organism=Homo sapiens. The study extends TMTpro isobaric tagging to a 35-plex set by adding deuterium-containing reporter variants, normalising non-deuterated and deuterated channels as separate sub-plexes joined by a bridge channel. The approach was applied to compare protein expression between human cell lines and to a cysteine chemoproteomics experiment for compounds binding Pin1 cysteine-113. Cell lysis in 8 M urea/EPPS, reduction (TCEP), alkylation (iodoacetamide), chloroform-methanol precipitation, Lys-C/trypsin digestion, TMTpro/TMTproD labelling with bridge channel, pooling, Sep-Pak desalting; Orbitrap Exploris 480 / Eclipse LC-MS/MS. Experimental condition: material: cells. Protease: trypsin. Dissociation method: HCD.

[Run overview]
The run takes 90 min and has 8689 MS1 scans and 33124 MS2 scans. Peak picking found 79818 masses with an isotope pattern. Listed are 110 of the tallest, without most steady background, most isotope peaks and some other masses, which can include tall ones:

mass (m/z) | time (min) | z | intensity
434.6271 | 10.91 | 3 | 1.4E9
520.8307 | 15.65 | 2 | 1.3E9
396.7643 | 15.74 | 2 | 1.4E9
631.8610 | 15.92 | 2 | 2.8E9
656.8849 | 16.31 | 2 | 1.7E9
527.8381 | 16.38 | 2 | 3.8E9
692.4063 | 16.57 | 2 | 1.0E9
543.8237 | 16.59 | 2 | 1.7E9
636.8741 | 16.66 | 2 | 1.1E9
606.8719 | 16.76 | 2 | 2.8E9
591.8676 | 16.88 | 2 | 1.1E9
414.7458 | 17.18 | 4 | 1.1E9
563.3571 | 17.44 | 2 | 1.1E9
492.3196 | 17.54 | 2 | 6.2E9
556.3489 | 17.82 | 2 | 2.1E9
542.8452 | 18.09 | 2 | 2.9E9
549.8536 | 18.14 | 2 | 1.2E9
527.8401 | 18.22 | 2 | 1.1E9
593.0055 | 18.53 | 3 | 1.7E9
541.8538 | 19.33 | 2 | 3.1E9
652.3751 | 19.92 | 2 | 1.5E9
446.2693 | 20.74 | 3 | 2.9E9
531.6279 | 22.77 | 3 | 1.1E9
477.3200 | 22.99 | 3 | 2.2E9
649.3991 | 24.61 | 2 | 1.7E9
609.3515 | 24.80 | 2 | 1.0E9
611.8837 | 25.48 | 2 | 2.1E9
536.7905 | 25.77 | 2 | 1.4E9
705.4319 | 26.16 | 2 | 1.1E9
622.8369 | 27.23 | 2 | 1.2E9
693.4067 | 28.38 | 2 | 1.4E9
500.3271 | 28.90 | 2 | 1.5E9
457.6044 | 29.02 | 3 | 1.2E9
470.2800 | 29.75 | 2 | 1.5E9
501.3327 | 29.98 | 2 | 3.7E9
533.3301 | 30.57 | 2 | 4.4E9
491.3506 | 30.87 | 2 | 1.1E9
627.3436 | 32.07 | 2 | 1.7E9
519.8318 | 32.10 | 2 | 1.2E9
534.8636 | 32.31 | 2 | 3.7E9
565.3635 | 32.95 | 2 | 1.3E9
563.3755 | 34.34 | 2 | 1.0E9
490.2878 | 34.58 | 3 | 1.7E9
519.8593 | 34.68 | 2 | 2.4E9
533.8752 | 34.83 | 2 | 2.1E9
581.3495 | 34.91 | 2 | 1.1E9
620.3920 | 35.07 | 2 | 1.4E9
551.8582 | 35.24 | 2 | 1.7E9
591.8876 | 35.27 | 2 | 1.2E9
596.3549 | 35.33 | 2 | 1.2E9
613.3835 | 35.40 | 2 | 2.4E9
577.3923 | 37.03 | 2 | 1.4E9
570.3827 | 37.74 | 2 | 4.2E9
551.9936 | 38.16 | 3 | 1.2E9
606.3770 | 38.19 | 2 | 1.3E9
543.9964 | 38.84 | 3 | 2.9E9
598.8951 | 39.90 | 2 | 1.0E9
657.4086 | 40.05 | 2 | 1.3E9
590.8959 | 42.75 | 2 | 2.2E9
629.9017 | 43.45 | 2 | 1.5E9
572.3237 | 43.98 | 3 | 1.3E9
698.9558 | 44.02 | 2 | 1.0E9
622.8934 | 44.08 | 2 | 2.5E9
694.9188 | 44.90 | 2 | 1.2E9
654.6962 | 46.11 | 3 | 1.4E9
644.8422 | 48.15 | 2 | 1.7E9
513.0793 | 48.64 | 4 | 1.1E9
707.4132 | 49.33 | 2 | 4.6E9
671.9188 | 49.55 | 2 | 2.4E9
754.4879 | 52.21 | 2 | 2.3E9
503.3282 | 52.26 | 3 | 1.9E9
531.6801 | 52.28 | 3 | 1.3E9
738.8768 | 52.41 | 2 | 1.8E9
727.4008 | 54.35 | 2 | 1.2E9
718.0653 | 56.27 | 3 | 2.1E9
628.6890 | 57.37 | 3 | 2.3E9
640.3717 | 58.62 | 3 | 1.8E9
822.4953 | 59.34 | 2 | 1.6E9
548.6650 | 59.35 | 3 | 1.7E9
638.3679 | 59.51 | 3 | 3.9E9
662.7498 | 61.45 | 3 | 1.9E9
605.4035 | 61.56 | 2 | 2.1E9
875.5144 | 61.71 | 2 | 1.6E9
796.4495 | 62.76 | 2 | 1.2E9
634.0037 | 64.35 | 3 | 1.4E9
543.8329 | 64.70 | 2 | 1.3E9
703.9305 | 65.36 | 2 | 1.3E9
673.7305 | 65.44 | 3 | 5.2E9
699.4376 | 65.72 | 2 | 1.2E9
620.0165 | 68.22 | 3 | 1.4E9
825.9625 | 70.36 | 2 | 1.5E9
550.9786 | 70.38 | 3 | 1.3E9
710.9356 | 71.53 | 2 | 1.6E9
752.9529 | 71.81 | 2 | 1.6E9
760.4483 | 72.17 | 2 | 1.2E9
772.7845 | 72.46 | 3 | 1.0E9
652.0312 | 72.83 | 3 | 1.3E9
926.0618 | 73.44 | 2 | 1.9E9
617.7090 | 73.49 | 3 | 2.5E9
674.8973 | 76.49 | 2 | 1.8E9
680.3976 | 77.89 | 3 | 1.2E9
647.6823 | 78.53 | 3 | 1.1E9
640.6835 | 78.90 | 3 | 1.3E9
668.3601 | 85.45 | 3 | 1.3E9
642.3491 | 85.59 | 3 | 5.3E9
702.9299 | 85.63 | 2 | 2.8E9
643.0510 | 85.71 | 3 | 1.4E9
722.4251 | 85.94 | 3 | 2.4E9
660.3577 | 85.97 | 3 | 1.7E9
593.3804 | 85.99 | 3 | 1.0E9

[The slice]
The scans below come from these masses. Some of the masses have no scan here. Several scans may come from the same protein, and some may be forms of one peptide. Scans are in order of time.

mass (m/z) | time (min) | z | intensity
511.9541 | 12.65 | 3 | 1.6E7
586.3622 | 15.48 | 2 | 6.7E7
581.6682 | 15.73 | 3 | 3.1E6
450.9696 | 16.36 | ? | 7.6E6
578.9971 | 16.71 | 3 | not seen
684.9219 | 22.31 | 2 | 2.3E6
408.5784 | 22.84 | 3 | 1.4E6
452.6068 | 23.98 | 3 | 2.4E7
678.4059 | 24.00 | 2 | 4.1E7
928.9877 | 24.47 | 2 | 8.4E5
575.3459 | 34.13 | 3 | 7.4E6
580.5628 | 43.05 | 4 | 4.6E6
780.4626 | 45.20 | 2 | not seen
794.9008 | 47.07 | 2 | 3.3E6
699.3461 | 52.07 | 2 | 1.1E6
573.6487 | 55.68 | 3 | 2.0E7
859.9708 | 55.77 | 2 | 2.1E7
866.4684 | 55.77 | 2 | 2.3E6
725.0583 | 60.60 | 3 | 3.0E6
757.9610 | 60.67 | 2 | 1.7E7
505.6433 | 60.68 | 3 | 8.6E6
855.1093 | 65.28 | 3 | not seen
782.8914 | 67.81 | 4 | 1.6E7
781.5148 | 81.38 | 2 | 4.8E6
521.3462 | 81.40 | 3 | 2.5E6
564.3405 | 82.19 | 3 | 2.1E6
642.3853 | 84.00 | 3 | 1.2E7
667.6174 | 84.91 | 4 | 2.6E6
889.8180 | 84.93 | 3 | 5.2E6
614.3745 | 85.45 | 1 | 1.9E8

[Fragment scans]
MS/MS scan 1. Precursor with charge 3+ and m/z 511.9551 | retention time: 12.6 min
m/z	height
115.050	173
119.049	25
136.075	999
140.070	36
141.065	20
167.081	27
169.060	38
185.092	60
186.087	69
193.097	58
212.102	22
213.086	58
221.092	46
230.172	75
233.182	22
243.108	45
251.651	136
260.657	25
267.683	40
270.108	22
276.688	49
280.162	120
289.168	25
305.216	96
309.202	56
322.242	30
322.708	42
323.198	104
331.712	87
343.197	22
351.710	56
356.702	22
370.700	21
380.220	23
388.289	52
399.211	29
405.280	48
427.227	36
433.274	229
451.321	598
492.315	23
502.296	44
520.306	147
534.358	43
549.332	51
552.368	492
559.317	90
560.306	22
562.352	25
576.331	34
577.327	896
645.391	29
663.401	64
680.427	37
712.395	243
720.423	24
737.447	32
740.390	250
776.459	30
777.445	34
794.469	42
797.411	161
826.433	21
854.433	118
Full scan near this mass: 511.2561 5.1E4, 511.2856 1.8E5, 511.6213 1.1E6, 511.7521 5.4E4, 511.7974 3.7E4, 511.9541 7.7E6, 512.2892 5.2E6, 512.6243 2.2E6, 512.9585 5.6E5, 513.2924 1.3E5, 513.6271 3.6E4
Ions assigned:
y1 +K[TMTpro]	451.321
y2 +T	552.368
y2++	276.688
y3 +Q	680.427
y4 +G	737.447
y5 +G	794.469
b1 +[TMTpro]-Q	433.274
b2 +S	520.306
b3 +G	577.327
b4 +Y	740.390
b5 +G	797.411
b6 +G	854.433
y2-H2O	534.358
y2-H2O++	267.683
y3-NH3	663.401
y3-H2O++	331.712
y4-NH3	720.423
y5-H2O	776.459
y5-NH3	777.445
b2-H2O	502.296
b3-H2O	559.317
b3-NH3	560.306
a1	405.280
a2	492.315
a3	549.332
a4	712.395
a6	826.433
internal-GG	115.050
internal-GQ	186.087
internal-GY-CO	193.097
internal-GY	221.092
internal-GGQ	243.108
imm. Y	136.075
tag ion	305.216
Candidate: [TMTpro]-QSGYGGQTK[TMTpro] (confidence 99%)
Source protein: Large ribosomal subunit protein eL42 (RPL36A, P83881) (or a close relative)

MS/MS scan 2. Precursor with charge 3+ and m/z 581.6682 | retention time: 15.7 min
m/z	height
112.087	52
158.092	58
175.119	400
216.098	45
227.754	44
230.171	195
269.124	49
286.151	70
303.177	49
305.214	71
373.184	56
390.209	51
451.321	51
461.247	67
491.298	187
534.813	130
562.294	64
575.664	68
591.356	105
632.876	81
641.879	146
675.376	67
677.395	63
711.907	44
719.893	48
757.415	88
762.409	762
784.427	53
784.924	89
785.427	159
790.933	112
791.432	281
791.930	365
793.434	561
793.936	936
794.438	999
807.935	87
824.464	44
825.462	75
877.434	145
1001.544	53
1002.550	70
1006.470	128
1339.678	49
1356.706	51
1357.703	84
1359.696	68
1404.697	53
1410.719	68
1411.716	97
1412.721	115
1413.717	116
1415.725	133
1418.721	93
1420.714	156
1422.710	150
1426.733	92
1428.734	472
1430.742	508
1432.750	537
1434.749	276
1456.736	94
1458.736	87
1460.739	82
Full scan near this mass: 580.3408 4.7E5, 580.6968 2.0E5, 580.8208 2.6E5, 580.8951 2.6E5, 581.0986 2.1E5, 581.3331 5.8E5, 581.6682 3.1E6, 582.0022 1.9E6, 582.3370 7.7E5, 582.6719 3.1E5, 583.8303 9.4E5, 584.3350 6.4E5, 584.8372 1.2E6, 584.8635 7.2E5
Ions assigned:
y1 +R	175.119
y2 +Q	303.177
y3 +S	390.209
y4 +A	461.247
y5 +T	562.294
y6 +L	675.376
y7 +S	762.409
y8 +D	877.434
y9 +E	1006.470
b3++ +[TMTpro]-K[TMTpro]ED	491.298
b4++ +S	534.813
b5++ +L	591.356
b6++ +T	641.879
b7++ +A	677.395
y1-NH3	158.092
y2-NH3	286.151
y3-NH3	373.184
b6-H2O++	632.876
b8-H2O++	711.907
parent-H2O+++	575.664
imm. R-NH3	112.087
tag ion	305.214
Candidate: [TMTpro]-K[TMTpro]EDSLTASQR (confidence 99%)
Source protein: Small EDRK-rich factor 1 (SERF1A, O75920)

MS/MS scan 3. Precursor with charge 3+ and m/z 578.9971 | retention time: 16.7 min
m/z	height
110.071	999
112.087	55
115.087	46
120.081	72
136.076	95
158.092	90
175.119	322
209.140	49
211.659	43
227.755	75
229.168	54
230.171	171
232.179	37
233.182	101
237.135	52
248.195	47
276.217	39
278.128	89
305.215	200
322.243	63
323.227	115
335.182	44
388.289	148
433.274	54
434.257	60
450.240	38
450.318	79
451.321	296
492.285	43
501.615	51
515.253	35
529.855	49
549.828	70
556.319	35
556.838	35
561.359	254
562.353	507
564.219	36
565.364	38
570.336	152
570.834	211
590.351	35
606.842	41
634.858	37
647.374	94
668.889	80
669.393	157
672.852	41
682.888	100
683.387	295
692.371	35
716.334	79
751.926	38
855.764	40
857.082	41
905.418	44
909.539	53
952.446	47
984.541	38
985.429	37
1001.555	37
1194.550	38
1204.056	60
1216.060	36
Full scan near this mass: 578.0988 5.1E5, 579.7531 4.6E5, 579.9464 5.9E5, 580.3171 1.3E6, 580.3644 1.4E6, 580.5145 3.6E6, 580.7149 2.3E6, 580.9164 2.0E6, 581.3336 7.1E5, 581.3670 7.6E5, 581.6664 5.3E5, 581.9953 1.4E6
Ions assigned: no assignments
Candidate: not identified

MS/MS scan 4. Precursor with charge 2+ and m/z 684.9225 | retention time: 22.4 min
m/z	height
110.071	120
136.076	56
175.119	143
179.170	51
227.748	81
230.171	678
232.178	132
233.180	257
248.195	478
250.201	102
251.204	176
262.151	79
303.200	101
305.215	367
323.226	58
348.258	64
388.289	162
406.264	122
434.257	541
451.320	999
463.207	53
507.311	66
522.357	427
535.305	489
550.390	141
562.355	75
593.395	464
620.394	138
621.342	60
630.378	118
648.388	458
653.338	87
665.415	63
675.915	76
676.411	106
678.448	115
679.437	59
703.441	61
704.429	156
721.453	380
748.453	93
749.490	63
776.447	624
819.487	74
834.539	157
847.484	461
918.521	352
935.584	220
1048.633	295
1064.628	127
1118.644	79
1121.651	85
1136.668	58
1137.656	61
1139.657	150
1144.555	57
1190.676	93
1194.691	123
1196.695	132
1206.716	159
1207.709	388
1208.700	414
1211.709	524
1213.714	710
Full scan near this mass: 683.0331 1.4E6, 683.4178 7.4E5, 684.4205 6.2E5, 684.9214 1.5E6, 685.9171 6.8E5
Ions assigned:
y1 +K[TMTpro]	451.320
y2 +A	522.357
y3 +A	593.395
y4 +Q	721.453
y5 +I	834.539
y6 +T	935.584
b1 +[TMTpro]-E	434.257
b2 +T	535.305
b3 +I	648.388
b4 +Q	776.447
b5 +A	847.484
b6 +A	918.521
y4-H2O	703.441
y4-NH3	704.429
b3-H2O	630.378
a1	406.264
a2	507.311
a3	620.394
a4	748.453
a5	819.487
parent-H2O++	675.915
parent-NH3++	676.411
tag ion	305.215
Candidate: [TMTpro]-ETIQAAK[TMTpro] (confidence 99%)
Source protein: Cell division cycle 7-related protein kinase (CDC7, O00311) (or a close relative)

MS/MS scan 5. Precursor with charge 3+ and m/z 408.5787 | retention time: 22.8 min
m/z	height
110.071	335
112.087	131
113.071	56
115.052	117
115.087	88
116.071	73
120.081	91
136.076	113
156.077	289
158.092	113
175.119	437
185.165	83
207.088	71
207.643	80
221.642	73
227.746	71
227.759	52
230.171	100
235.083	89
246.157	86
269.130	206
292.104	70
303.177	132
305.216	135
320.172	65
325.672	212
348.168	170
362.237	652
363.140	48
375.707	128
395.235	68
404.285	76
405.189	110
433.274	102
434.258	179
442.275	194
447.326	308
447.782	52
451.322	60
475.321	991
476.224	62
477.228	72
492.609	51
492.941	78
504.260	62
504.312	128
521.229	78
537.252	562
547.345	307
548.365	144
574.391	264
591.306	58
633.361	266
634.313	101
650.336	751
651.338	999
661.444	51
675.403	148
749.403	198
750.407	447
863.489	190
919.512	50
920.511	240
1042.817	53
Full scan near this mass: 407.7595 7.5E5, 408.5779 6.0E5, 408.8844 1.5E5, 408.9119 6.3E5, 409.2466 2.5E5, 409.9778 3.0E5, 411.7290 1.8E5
Ions assigned:
y1 +R	175.119
y2 +A	246.157
y3 +G	303.177
y5 +D[Dehydrated]H	537.252
y5++	269.130
y6 +L	650.336
y6++	325.672
y7 +V	749.403
b1 +[TMTpro]-G	362.237
b2 +L	475.321
b3 +V	574.391
y1-NH3	158.092
a2	447.326
internal-D[Dehydrated]H-CO	207.088
internal-D[Dehydrated]H	235.083
internal-D[Dehydrated]HG	292.104
internal-LD[Dehydrated]H	348.168
internal-D[Dehydrated]HGA	363.140
internal-LD[Dehydrated]HG	405.189
imm. H	110.071
imm. R-NH3	112.087
tag ion	305.216
Candidate: [TMTpro]-GLVLD[Dehydrated]HGAR (confidence 90%)
Source protein: T-complex protein 1 subunit zeta (CCT6A, P40227) (or a close relative)

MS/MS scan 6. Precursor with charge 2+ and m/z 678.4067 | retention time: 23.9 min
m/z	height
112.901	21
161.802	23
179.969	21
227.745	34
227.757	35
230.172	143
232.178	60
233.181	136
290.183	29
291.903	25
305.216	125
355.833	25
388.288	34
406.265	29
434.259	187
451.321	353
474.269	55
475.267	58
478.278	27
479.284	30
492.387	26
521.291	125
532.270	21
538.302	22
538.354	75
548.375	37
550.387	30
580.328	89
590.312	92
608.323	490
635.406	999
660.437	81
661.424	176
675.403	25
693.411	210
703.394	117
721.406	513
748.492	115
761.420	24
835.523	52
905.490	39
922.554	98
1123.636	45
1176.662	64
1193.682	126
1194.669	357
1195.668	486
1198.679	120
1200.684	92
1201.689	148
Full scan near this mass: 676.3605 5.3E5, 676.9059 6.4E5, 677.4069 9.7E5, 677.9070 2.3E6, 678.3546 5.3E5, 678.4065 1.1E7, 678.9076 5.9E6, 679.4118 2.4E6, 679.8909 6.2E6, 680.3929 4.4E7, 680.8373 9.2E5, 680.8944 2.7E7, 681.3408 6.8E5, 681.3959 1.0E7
Ions assigned:
y1 +K[TMTpro]	451.321
y2 +S	538.354
y3 +P	635.406
y4 +L	748.492
y5 +S	835.523
y6 +S	922.554
b1 +[TMTpro]-E	434.259
b2 +S	521.291
b3 +S	608.323
b4 +L	721.406
b6 +PS	905.490
b3-H2O	590.312
b4-H2O	703.394
a1	406.265
a3	580.328
a4	693.411
tag ion	305.216
Candidate: [TMTpro]-ESSLPSK[TMTpro] (confidence 99%)
Source protein: Erlin-1 (ERLIN1, O75477)

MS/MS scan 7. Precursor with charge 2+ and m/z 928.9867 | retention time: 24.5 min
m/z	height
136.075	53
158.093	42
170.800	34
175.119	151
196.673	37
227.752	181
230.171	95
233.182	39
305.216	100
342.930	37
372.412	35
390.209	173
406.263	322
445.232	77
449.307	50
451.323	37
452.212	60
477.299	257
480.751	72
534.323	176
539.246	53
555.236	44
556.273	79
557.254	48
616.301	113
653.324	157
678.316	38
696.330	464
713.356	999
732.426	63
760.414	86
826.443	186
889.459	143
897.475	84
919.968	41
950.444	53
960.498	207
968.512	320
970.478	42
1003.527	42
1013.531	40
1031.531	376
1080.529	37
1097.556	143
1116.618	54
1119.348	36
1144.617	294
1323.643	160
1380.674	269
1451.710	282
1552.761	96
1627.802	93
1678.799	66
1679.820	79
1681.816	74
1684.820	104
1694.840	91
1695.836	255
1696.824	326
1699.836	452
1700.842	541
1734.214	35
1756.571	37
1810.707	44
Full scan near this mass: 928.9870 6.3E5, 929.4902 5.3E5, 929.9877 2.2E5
Ions assigned:
y1 +R	175.119
y3 +QS	390.209
y5 +PE	616.301
y6 +P	713.356
y7 +L	826.443
y8 +A	897.475
y9 +A	968.512
y10 +E	1097.556
y12 +PE	1323.643
y13 +G	1380.674
y14 +A	1451.710
b1 +[TMTpro]-T	406.263
b2 +A	477.299
b3 +G	534.323
b5 +PE	760.414
b6 +E	889.459
b7 +A	960.498
b8 +A	1031.531
b9 +L	1144.617
y1-NH3	158.093
y6-NH3	696.330
y10-NH3	1080.529
y12-H2O++	653.324
b8-H2O	1013.531
a2	449.307
a9	1116.618
internal-PPEQ	452.212
internal-PPEQS	539.246
tag ion	305.216
Candidate: [TMTpro]-TAGPEEAALPPEQSR (confidence 99%)
Source protein: Thioredoxin-related transmembrane protein 4 (TMX4, Q9H1E5)

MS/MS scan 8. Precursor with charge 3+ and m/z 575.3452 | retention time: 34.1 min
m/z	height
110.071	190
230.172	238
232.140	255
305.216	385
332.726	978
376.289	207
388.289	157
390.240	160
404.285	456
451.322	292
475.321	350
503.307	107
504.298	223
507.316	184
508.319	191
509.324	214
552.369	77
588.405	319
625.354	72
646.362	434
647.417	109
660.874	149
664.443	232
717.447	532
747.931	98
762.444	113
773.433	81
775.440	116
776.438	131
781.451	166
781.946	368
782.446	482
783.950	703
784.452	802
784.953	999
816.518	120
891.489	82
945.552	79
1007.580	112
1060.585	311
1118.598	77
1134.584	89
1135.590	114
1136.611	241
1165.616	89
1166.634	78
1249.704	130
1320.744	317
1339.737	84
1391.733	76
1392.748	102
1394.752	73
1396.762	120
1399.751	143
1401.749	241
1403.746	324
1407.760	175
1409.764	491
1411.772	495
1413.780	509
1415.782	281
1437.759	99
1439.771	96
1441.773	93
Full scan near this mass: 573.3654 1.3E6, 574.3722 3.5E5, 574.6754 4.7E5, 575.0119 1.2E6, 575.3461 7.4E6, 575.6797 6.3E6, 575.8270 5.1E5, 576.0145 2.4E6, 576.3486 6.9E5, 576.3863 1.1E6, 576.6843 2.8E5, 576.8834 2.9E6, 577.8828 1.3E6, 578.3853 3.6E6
Ions assigned:
y1 +K[TMTpro]	451.322
y3 +GR	664.443
y3++	332.726
y4++ +D	390.240
y6 +VE	1007.580
y6++	504.298
y7 +E	1136.611
y8 +L	1249.704
y8++	625.354
y9 +A	1320.744
y9++	660.874
b1 +[TMTpro]-V	404.285
b2 +A	475.321
b3 +L	588.405
b4 +E	717.447
b5 +V	816.518
b6 +E	945.552
b7 +D	1060.585
y3-NH3	647.417
y4-NH3	762.444
y5-NH3	891.489
y7-H2O	1118.598
a1	376.289
tag ion	305.216
Candidate: [TMTpro]-VALEVEDGRK[TMTpro] (confidence 99%)
Source protein: Lysine-specific demethylase 5C (KDM5C, P41229) (or a close relative)

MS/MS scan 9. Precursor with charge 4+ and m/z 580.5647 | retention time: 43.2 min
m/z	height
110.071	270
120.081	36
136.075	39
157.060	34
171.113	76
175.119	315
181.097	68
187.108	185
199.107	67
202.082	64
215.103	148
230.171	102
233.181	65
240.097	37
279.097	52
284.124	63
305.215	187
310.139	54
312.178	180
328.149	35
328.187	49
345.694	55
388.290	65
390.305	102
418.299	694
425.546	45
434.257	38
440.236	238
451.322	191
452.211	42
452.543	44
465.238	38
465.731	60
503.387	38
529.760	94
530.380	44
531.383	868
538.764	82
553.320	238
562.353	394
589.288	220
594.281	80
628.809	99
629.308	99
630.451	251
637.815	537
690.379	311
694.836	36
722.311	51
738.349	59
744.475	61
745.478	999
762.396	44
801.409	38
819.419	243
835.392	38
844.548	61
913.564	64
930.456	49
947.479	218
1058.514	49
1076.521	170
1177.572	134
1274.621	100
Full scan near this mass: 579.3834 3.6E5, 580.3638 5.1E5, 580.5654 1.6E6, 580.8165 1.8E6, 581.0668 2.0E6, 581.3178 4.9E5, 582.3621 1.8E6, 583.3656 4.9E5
Ions assigned:
y1 +R	175.119
y2 +H	312.178
y3 +Q	440.236
y4 +L	553.320
y5 +H	690.379
y5++	345.694
y6 +E	819.419
y7 +Q	947.479
y8 +E	1076.521
y8++	538.764
y9 +T	1177.572
y9++	589.288
y10 +P	1274.621
y10++	637.815
y10+++	425.546
y11++ +N	694.836
y12++ +S	738.349
b1 +[TMTpro]-I	418.299
b2 +L	531.383
b3 +V	630.451
b4 +D	745.478
b5 +V	844.548
y6-H2O	801.409
y7-NH3	930.456
y7-H2O++	465.238
y7-NH3++	465.731
y8-H2O	1058.514
y8-H2O++	529.760
y10-H2O++	628.809
b6-H2O	913.564
a1	390.305
a2	503.387
internal-PT-CO	171.113
internal-PT-H2O	181.097
internal-VS	187.108
internal-PT	199.107
internal-SN	202.082
internal-VD	215.103
internal-PTE-H2O	310.139
internal-PTE	328.149
internal-LVD	328.187
internal-PTEQEH	722.311
imm. H	110.071
tag ion	305.215
y10-H2O++ 13C	629.308
Candidate: [TMTpro]-ILVDVSNPTEQEHLQHR (confidence 99%)
Source protein: Metalloreductase STEAP3 (STEAP3, Q658P3)

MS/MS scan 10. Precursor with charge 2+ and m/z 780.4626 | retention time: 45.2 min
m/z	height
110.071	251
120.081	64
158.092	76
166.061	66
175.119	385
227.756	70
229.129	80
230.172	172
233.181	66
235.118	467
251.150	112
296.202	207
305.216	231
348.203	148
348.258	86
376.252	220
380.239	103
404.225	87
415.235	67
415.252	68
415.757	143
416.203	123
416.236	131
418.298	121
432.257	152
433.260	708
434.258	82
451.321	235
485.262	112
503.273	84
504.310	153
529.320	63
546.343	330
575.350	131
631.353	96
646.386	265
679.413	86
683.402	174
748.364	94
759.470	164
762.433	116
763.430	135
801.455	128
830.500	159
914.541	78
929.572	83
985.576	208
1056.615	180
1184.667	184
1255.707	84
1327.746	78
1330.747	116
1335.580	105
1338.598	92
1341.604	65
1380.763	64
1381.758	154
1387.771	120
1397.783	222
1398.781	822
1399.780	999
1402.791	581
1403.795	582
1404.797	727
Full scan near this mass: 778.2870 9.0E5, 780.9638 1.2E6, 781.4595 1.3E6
Ions assigned:
y1 +R	175.119
y4 +SAA	404.225
y6 +NI	631.353
y8 +AV	801.455
y9 +L	914.541
y10 +A	985.576
y11 +A	1056.615
y12 +Q	1184.667
b1 +[TMTpro]-A	376.252
b2 +Q	504.310
b3 +A	575.350
b4 +A	646.386
b5 +L	759.470
b6 +A	830.500
b7 +V	929.572
y1-NH3	158.092
y2-NH3	229.129
a1	348.258
tag ion	305.216
Candidate: [TMTpro]-AQAALAVNISAAR (confidence 99%)
Source protein: T-complex protein 1 subunit zeta (CCT6A, P40227)

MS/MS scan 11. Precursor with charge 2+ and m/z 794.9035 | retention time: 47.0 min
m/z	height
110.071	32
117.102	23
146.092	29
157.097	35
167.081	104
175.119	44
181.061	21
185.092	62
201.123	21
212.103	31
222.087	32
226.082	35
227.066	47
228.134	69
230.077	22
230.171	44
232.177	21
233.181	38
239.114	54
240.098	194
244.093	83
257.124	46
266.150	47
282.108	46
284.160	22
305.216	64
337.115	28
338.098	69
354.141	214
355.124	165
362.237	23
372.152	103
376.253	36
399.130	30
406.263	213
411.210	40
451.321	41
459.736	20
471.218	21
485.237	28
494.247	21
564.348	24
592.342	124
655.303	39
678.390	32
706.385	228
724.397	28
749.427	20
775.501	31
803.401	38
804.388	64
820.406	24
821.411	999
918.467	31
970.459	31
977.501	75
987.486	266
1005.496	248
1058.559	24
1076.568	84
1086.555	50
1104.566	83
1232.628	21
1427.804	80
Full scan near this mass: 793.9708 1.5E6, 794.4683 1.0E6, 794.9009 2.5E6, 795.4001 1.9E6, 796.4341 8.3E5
Ions assigned: no assignments
Candidate: none found

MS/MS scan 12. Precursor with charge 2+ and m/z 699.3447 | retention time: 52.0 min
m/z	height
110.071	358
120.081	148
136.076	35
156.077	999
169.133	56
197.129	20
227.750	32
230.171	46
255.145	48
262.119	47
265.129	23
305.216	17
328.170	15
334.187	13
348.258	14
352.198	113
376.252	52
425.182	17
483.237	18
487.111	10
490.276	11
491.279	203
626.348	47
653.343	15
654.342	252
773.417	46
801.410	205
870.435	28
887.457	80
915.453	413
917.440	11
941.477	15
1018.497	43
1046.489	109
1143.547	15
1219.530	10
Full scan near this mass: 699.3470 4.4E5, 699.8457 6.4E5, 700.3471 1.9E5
Ions assigned:
y1 +H	156.077
y2 +V	255.145
y3 +P	352.198
y4 +M	483.237
b1 +[TMTpro]-A	376.252
b2 +D	491.279
b3 +Y	654.342
b4 +F	801.410
b5 +N	915.453
b6 +M	1046.489
b7 +P	1143.547
y3-H2O	334.187
a1	348.258
a3	626.348
a4	773.417
a5	887.457
a6	1018.497
internal-PV-CO	169.133
internal-PV	197.129
internal-FN	262.119
internal-MPV	328.170
internal-YFN	425.182
imm. H	110.071
imm. F	120.081
imm. Y	136.076
tag ion	305.216
Candidate: [TMTpro]-ADYFNMPVH (confidence 99%)
Source protein: Lysine-specific demethylase 5C (KDM5C, P41229)

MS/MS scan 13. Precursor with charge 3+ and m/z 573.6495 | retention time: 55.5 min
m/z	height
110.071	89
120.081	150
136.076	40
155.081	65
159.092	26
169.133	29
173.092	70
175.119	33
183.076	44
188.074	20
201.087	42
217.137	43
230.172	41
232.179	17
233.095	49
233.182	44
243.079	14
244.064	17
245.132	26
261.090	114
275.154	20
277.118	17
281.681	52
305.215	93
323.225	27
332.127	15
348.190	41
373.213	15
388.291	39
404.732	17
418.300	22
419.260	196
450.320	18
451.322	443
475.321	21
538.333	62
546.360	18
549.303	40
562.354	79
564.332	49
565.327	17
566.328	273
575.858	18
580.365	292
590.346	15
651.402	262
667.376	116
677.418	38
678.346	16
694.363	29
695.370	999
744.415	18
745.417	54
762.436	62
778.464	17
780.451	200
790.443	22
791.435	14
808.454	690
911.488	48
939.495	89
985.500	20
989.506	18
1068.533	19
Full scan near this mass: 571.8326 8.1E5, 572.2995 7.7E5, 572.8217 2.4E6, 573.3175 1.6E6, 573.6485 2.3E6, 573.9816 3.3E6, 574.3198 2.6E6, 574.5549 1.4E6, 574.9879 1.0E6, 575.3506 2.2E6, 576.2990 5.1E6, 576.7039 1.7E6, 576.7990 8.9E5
Ions assigned:
y1 +K[TMTpro]	451.322
y2 +E	580.365
y3 +A	651.402
y4 +E	780.451
y5 +M	911.488
b1 +[TMTpro]-N	419.260
b2 +F	566.328
b3 +E	695.370
b4 +L	808.454
b5 +M	939.495
b6 +E	1068.533
y2-H2O	562.354
y2-H2O++	281.681
y4-H2O	762.436
b2-NH3	549.303
b3-NH3	678.346
b4-H2O	790.443
b4-NH3	791.435
a2	538.333
a3	667.376
internal-EA-CO	173.092
internal-EA-H2O	183.076
internal-EA	201.087
internal-LM-CO	217.137
internal-ME-CO	233.095
internal-ME-H2O	243.079
internal-LM	245.132
internal-ME	261.090
internal-FE	277.118
internal-MEA	332.127
imm. F	120.081
tag ion	305.215
Candidate: [TMTpro]-NFELMEAEK[TMTpro] (confidence 99%)
Source protein: Erlin-1 (ERLIN1, O75477)

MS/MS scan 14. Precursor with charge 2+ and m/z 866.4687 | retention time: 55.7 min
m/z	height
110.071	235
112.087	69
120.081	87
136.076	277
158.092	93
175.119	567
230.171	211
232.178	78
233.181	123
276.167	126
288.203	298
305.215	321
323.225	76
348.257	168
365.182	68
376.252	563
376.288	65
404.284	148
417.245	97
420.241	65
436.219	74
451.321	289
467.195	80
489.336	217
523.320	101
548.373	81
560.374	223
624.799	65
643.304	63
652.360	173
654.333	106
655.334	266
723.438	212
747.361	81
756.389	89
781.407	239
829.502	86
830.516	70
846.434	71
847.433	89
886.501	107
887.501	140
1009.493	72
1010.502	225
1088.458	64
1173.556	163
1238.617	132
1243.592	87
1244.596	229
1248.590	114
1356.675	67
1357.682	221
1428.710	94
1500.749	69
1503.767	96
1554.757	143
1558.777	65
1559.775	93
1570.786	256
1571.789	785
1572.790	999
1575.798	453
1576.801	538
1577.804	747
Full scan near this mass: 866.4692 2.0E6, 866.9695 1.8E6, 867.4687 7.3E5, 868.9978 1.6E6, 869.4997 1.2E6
Ions assigned:
y1 +R	175.119
y2 +L	288.203
y3 +E	417.245
y6 +SNE	747.361
y7 +V	846.434
y8 +Y	1009.493
y10 +AY	1243.592
y11 +I	1356.675
b1 +[TMTpro]-A	376.252
b2 +I	489.336
b3 +A	560.374
b4 +Y	723.438
b5 +Y	886.501
y1-NH3	158.092
y5-NH3	643.304
y6-H2O++	365.182
a1	348.257
imm. R-NH3	112.087
imm. Y	136.076
tag ion	305.215
Candidate: [TMTpro]-AIAYYVSNEELR (confidence 99%)
Source protein: Elongation factor 1-gamma (EEF1G, P26641)

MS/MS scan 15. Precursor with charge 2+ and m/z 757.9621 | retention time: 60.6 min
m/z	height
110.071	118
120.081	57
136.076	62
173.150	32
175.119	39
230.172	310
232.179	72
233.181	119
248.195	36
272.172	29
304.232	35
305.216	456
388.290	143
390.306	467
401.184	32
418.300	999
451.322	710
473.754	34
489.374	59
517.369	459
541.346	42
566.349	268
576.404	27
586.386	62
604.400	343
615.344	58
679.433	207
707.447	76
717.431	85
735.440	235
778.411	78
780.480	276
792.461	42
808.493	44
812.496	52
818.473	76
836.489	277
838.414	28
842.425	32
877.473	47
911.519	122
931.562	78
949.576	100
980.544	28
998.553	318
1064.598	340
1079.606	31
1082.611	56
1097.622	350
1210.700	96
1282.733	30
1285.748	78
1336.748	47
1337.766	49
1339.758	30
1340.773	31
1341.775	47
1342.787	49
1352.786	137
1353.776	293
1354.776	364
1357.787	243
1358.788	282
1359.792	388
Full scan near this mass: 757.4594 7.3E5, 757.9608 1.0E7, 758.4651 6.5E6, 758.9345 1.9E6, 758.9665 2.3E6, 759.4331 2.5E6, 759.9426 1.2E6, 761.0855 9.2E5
Ions assigned:
y1 +K[TMTpro]	451.322
y2 +D	566.349
y3 +L	679.433
y4 +T	780.480
y5 +M	911.519
y6 +S	998.553
y7 +V	1097.622
b1 +[TMTpro]-I	418.300
b2 +V	517.369
b3 +S	604.400
b4 +M	735.440
b5 +T	836.489
b6 +L	949.576
b7 +D	1064.598
y6-H2O	980.544
y7-H2O	1079.606
b3-H2O	586.386
b4-H2O	717.431
b5-H2O	818.473
b6-H2O	931.562
a1	390.306
a2	489.374
a3	576.404
a4	707.447
a5	808.493
tag ion	305.216
Candidate: [TMTpro]-IVSMTLDK[TMTpro] (confidence 99%)
Source protein: Cohesin subunit SA-2 (STAG2, Q8N3U4) (or a close relative)

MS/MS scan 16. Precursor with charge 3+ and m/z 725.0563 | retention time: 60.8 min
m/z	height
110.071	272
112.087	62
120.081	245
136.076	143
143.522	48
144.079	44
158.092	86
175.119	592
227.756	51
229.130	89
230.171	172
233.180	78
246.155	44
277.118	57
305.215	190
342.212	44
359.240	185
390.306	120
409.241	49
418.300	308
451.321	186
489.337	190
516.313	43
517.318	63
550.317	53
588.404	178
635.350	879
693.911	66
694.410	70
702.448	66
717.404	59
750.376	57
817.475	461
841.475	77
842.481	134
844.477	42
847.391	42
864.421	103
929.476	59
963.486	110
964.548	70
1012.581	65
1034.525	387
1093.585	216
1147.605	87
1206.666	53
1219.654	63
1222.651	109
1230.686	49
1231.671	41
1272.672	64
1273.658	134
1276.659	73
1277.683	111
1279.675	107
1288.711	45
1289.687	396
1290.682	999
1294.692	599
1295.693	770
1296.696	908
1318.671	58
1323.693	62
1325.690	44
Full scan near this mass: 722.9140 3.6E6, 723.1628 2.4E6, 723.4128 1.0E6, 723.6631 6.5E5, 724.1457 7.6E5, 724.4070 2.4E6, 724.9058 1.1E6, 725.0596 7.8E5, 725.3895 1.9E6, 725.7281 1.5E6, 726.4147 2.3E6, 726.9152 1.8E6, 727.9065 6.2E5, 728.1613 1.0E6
Ions assigned: no assignments
Candidate: no reliable match

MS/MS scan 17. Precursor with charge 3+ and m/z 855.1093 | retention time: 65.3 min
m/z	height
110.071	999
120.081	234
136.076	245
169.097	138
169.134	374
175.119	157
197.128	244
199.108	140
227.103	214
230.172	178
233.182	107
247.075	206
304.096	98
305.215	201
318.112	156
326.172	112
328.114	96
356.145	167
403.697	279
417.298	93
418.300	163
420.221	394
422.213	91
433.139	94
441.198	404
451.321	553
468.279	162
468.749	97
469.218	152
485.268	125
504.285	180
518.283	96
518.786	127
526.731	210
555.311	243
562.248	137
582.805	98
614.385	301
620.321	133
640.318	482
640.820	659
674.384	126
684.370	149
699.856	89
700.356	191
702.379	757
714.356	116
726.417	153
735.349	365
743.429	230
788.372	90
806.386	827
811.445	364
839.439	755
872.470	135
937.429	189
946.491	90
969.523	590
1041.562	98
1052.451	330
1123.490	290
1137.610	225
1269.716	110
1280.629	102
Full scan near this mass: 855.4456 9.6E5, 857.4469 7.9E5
Ions assigned:
y1 +K[TMTpro]	451.321
y2 +Y	614.385
y3 +E	743.429
y4 +E	872.470
y5 +P	969.523
y5++	485.268
y7 +PA	1137.610
y9++ +DF	700.356
b1 +[TMTpro]-Y	468.279
b2 +S	555.311
b3 +F	702.379
b4 +H	839.439
b4++	420.221
b5++ +P	468.749
b6++ +V	518.283
b7++ +E	582.805
b8++ +D	640.318
b3-H2O	684.370
a3	674.384
a4	811.445
internal-PA	169.097
internal-PV-CO	169.134
internal-PV	197.128
internal-PE-CO	199.108
internal-PE	227.103
internal-PVE	326.172
internal-PEE	356.145
internal-PVED	441.198
internal-SFHP	469.218
imm. H	110.071
imm. F	120.081
imm. Y	136.076
tag ion	305.215
b8++ 13C	640.820
Candidate: [TMTpro]-YSFHPVEDFPAPEEYK[TMTpro] (confidence 99%)
Source protein: WAS/WASL-interacting protein family member 2 (WIPF2, Q8TF74)

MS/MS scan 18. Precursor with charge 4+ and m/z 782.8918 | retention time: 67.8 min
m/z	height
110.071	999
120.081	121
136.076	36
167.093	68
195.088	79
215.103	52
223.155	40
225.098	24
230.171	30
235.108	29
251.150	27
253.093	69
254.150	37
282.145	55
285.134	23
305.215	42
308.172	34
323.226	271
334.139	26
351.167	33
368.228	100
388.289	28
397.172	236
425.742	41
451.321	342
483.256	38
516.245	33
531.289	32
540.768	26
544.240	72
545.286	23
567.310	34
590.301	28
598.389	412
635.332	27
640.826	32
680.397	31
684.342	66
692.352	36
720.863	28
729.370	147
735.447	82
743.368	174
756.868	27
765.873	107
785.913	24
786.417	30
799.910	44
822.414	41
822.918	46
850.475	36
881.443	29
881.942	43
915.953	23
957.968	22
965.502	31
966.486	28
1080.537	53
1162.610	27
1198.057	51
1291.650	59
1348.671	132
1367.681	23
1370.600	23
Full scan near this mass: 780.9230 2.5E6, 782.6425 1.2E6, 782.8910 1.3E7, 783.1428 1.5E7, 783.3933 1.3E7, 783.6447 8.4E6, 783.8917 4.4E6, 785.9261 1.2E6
Ions assigned:
y1 +K[TMTpro]	451.321
b4	729.370
b6 +VH	965.502
b6++	483.256
b7 +D	1080.537
b7++	540.768
y12-H2O++	881.942
imm. H	110.071
imm. F	120.081
imm. Y	136.076
tag ion	305.215
Candidate: [TMTpro]-YSSSVHDPNGEYM[Oxidation]FMRAVNTAK[TMTpro] (confidence 25%) / [TMTpro]-YSSSVHDPNGEYMFM[Oxidation]RAVNTAK[TMTpro] (confidence 25%)
Source protein: Inducible T-cell costimulator (ICOS, Q9Y6W8), if the peptide is right

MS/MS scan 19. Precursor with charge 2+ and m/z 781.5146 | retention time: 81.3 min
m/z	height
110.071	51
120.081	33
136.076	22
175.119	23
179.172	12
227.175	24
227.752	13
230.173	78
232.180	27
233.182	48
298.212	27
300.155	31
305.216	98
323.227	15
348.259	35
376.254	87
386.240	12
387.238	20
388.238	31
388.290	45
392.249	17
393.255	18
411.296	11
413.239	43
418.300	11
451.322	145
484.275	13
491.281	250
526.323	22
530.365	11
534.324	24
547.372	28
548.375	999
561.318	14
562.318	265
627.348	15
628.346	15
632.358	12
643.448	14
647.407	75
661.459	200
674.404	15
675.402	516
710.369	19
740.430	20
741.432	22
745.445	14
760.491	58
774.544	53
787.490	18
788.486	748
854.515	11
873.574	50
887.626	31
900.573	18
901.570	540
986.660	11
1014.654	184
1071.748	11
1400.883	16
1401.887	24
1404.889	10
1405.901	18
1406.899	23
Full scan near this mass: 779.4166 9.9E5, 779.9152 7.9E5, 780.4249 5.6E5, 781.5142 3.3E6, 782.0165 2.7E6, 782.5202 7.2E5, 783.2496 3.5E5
Ions assigned:
y1 +K[TMTpro]	451.322
y2 +P	548.375
y3 +I	661.459
y4 +I	774.544
y5 +L	887.626
y7 +AL	1071.748
b1 +[TMTpro]-A	376.254
b2 +D	491.281
b3 +A	562.318
b4 +L	675.402
b5 +L	788.486
b6 +I	901.570
b7 +I	1014.654
y2-H2O	530.365
y3-H2O	643.448
a1	348.259
a3	534.324
a4	647.407
a5	760.491
a6	873.574
a7	986.660
internal-LL	227.175
internal-ALL	298.212
internal-DAL	300.155
internal-ALLI	411.296
internal-DALL	413.239
tag ion	305.216
Candidate: [TMTpro]-ADALLIIPK[TMTpro] (confidence 99%)
Source protein: T-complex protein 1 subunit zeta (CCT6A, P40227) (or a close relative)

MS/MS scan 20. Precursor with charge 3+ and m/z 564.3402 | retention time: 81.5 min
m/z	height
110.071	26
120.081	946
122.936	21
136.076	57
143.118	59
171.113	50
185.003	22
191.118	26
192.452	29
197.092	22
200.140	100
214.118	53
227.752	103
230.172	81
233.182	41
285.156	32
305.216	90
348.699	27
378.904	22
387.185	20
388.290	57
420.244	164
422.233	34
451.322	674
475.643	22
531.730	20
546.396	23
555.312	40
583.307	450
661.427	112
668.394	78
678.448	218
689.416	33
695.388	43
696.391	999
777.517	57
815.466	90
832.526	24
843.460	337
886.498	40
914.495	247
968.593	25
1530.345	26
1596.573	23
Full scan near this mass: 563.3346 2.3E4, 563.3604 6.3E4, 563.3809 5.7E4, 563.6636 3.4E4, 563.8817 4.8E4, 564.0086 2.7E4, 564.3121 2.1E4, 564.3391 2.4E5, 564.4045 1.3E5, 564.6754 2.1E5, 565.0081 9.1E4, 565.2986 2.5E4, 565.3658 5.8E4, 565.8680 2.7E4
Ions assigned:
y1 +K[TMTpro]	451.322
y3 +NI	678.448
y4 +V	777.517
b1 +[TMTpro]-D	420.244
b2 +Y	583.307
b3 +L	696.391
b4 +F	843.460
b5 +A	914.495
y2-H2O	546.396
y3-NH3	661.427
a2	555.312
a3	668.394
a4	815.466
a5	886.498
internal-AV-CO	143.118
internal-AV	171.113
internal-VN	214.118
internal-AVN	285.156
imm. F	120.081
imm. Y	136.076
tag ion	305.216
Candidate: [TMTpro]-DYLFAVNIK[TMTpro] (confidence 99%)
Source protein: Cap-specific mRNA (nucleoside-2'-O-)-methyltransferase 1 (CMTR1, Q8N1G2)

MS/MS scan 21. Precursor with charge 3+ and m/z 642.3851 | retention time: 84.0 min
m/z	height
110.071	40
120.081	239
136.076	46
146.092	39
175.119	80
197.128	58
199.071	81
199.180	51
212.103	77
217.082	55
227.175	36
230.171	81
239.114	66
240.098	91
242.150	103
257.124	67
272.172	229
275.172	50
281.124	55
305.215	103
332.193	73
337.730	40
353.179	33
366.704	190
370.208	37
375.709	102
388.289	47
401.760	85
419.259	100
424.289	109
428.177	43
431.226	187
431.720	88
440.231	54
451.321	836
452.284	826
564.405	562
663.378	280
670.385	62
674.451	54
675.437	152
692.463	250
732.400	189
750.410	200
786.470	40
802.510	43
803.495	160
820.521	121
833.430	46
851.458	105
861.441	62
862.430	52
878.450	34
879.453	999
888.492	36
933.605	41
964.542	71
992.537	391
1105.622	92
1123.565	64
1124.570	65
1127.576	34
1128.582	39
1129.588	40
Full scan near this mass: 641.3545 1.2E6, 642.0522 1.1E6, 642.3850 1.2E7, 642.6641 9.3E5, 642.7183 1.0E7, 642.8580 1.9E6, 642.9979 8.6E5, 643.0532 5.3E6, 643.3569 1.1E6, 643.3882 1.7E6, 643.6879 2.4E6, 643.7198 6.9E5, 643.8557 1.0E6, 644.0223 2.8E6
Ions assigned:
y1 +K[TMTpro]	451.321
y2 +L	564.405
y3 +Q	692.463
y4 +Q	820.521
y5 +L	933.605
b1 +[TMTpro]-F	452.284
b3 +PN	663.378
b4 +S	750.410
b5 +E	879.453
b6 +L	992.537
b7 +L	1105.622
y3-H2O	674.451
y3-NH3	675.437
y4-H2O	802.510
y4-NH3	803.495
b4-H2O	732.400
b5-H2O	861.441
b5-NH3	862.430
a1	424.289
a5	851.458
a6	964.542
internal-SE-H2O	199.071
internal-LL-CO	199.180
internal-PN	212.103
internal-SE	217.082
internal-LL	227.175
internal-LQ	242.150
internal-QQ	257.124
internal-LQQ	370.208
internal-PNSE	428.177
imm. F	120.081
tag ion	305.215
Candidate: [TMTpro]-FPNSELLQQLK[TMTpro] (confidence 99%)
Source protein: Lysine-specific demethylase 5C (KDM5C, P41229)

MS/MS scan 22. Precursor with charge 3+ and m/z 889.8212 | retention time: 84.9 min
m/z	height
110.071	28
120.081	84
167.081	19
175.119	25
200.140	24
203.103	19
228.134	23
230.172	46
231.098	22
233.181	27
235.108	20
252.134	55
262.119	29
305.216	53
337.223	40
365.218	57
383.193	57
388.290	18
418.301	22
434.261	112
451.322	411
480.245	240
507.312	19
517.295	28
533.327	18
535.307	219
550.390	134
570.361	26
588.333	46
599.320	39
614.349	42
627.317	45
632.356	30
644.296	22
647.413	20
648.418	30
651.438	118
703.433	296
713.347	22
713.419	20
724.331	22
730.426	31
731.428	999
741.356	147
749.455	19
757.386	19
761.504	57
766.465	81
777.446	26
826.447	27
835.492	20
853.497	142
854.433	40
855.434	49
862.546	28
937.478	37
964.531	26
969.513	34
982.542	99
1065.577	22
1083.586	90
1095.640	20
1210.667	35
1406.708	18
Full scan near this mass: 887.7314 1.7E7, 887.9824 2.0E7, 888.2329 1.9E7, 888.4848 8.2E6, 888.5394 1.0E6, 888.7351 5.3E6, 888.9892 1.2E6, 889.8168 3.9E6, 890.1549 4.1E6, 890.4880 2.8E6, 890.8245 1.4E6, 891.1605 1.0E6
Ions assigned:
y1 +K[TMTpro]	451.322
y2 +V	550.390
y3 +T	651.438
y4 +D	766.465
y5 +S	853.497
y7 +TE	1083.586
b1 +[TMTpro]-E	434.261
b2 +T	535.307
b3 +P	632.356
b4 +V	731.428
b8	1095.640
b9 +D	1210.667
y5-H2O	835.492
y7-H2O	1065.577
b2-H2O	517.295
b3-H2O	614.349
b4-H2O	713.419
a2	507.312
a4	703.433
internal-NL-CO	200.140
internal-TE-CO	203.103
internal-NL	228.134
internal-TE	231.098
internal-PPG	252.134
internal-FN	262.119
internal-PPGL	365.218
internal-PGLD	383.193
internal-PPGLD	480.245
internal-PPGLDF	627.317
imm. F	120.081
tag ion	305.216
Candidate: [TMTpro]-ETPVPPGLDFNLTESDTVK[TMTpro] (confidence 99%)
Source protein: Caskin-2 (CASKIN2, Q8WXE0)

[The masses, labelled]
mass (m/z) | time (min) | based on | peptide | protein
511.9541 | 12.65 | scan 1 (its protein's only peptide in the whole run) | [TMTpro]-QSGYGGQTK[TMTpro] | RPL36A (or a close relative) (rests on one peptide)
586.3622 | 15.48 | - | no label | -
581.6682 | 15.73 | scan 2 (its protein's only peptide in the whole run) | [TMTpro]-K[TMTpro]EDSLTASQR | SERF1A (rests on one peptide)
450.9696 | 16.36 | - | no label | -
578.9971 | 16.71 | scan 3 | no label | -
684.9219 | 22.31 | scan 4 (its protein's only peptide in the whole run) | [TMTpro]-ETIQAAK[TMTpro] | CDC7 (or a close relative) (rests on one peptide)
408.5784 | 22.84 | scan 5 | [TMTpro]-GLVLD[Dehydrated]HGAR | CCT6A (or a close relative)
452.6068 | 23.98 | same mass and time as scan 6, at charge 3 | [TMTpro]-ESSLPSK[TMTpro] | ERLIN1
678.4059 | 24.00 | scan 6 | [TMTpro]-ESSLPSK[TMTpro] | ERLIN1
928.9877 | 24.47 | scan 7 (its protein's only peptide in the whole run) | [TMTpro]-TAGPEEAALPPEQSR | TMX4 (rests on one peptide)
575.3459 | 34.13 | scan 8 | [TMTpro]-VALEVEDGRK[TMTpro] | KDM5C (or a close relative)
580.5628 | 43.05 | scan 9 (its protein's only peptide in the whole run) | [TMTpro]-ILVDVSNPTEQEHLQHR | STEAP3 (rests on one peptide)
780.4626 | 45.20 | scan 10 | [TMTpro]-AQAALAVNISAAR | CCT6A
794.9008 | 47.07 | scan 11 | no label | -
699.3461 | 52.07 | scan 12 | [TMTpro]-ADYFNMPVH | KDM5C
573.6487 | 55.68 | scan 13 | [TMTpro]-NFELMEAEK[TMTpro] | ERLIN1
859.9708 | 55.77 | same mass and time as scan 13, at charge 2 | [TMTpro]-NFELMEAEK[TMTpro] | ERLIN1
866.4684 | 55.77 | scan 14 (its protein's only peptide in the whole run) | [TMTpro]-AIAYYVSNEELR | EEF1G (rests on one peptide)
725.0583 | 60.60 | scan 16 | no label | -
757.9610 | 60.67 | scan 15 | [TMTpro]-IVSMTLDK[TMTpro] | STAG2 (or a close relative)
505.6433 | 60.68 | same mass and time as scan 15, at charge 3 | [TMTpro]-IVSMTLDK[TMTpro] | STAG2 (or a close relative)
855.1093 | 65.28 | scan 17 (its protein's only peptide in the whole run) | [TMTpro]-YSFHPVEDFPAPEEYK[TMTpro] | WIPF2 (rests on one peptide)
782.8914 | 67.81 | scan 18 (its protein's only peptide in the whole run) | [TMTpro]-YSSSVHDPNGEYM[Oxidation]FMRAVNTAK[TMTpro] (only a guess) | ICOS, if the peptide is right (rests on one peptide)
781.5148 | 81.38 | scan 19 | [TMTpro]-ADALLIIPK[TMTpro] | CCT6A (or a close relative)
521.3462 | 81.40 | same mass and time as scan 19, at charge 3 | [TMTpro]-ADALLIIPK[TMTpro] | CCT6A (or a close relative)
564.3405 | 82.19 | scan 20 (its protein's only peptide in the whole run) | [TMTpro]-DYLFAVNIK[TMTpro] | CMTR1 (rests on one peptide)
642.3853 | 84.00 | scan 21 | [TMTpro]-FPNSELLQQLK[TMTpro] | KDM5C
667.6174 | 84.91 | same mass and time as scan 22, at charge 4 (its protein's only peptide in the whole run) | [TMTpro]-ETPVPPGLDFNLTESDTVK[TMTpro] | CASKIN2 (rests on one peptide)
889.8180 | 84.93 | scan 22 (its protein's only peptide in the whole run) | [TMTpro]-ETPVPPGLDFNLTESDTVK[TMTpro] | CASKIN2 (rests on one peptide)
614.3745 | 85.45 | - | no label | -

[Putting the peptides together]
- Scans 5, 10 and 19: 3 peptides of T-complex protein 1 subunit zeta (CCT6A, P40227). These scans cover residues 16-28, 209-217 and 441-449 of its 531 residues. 2 of the peptides could also come from a close relative.
- Scans 6 and 13: 2 peptides of Erlin-1 (ERLIN1, O75477). These scans cover residues 184-192 and 324-330 of its 348 residues.
- Scans 8, 12 and 21: 3 peptides of Lysine-specific demethylase 5C (KDM5C, P41229). These scans cover residues 406-414, 779-788 and 806-816 of its 1560 residues. 1 of the peptides could also come from a close relative.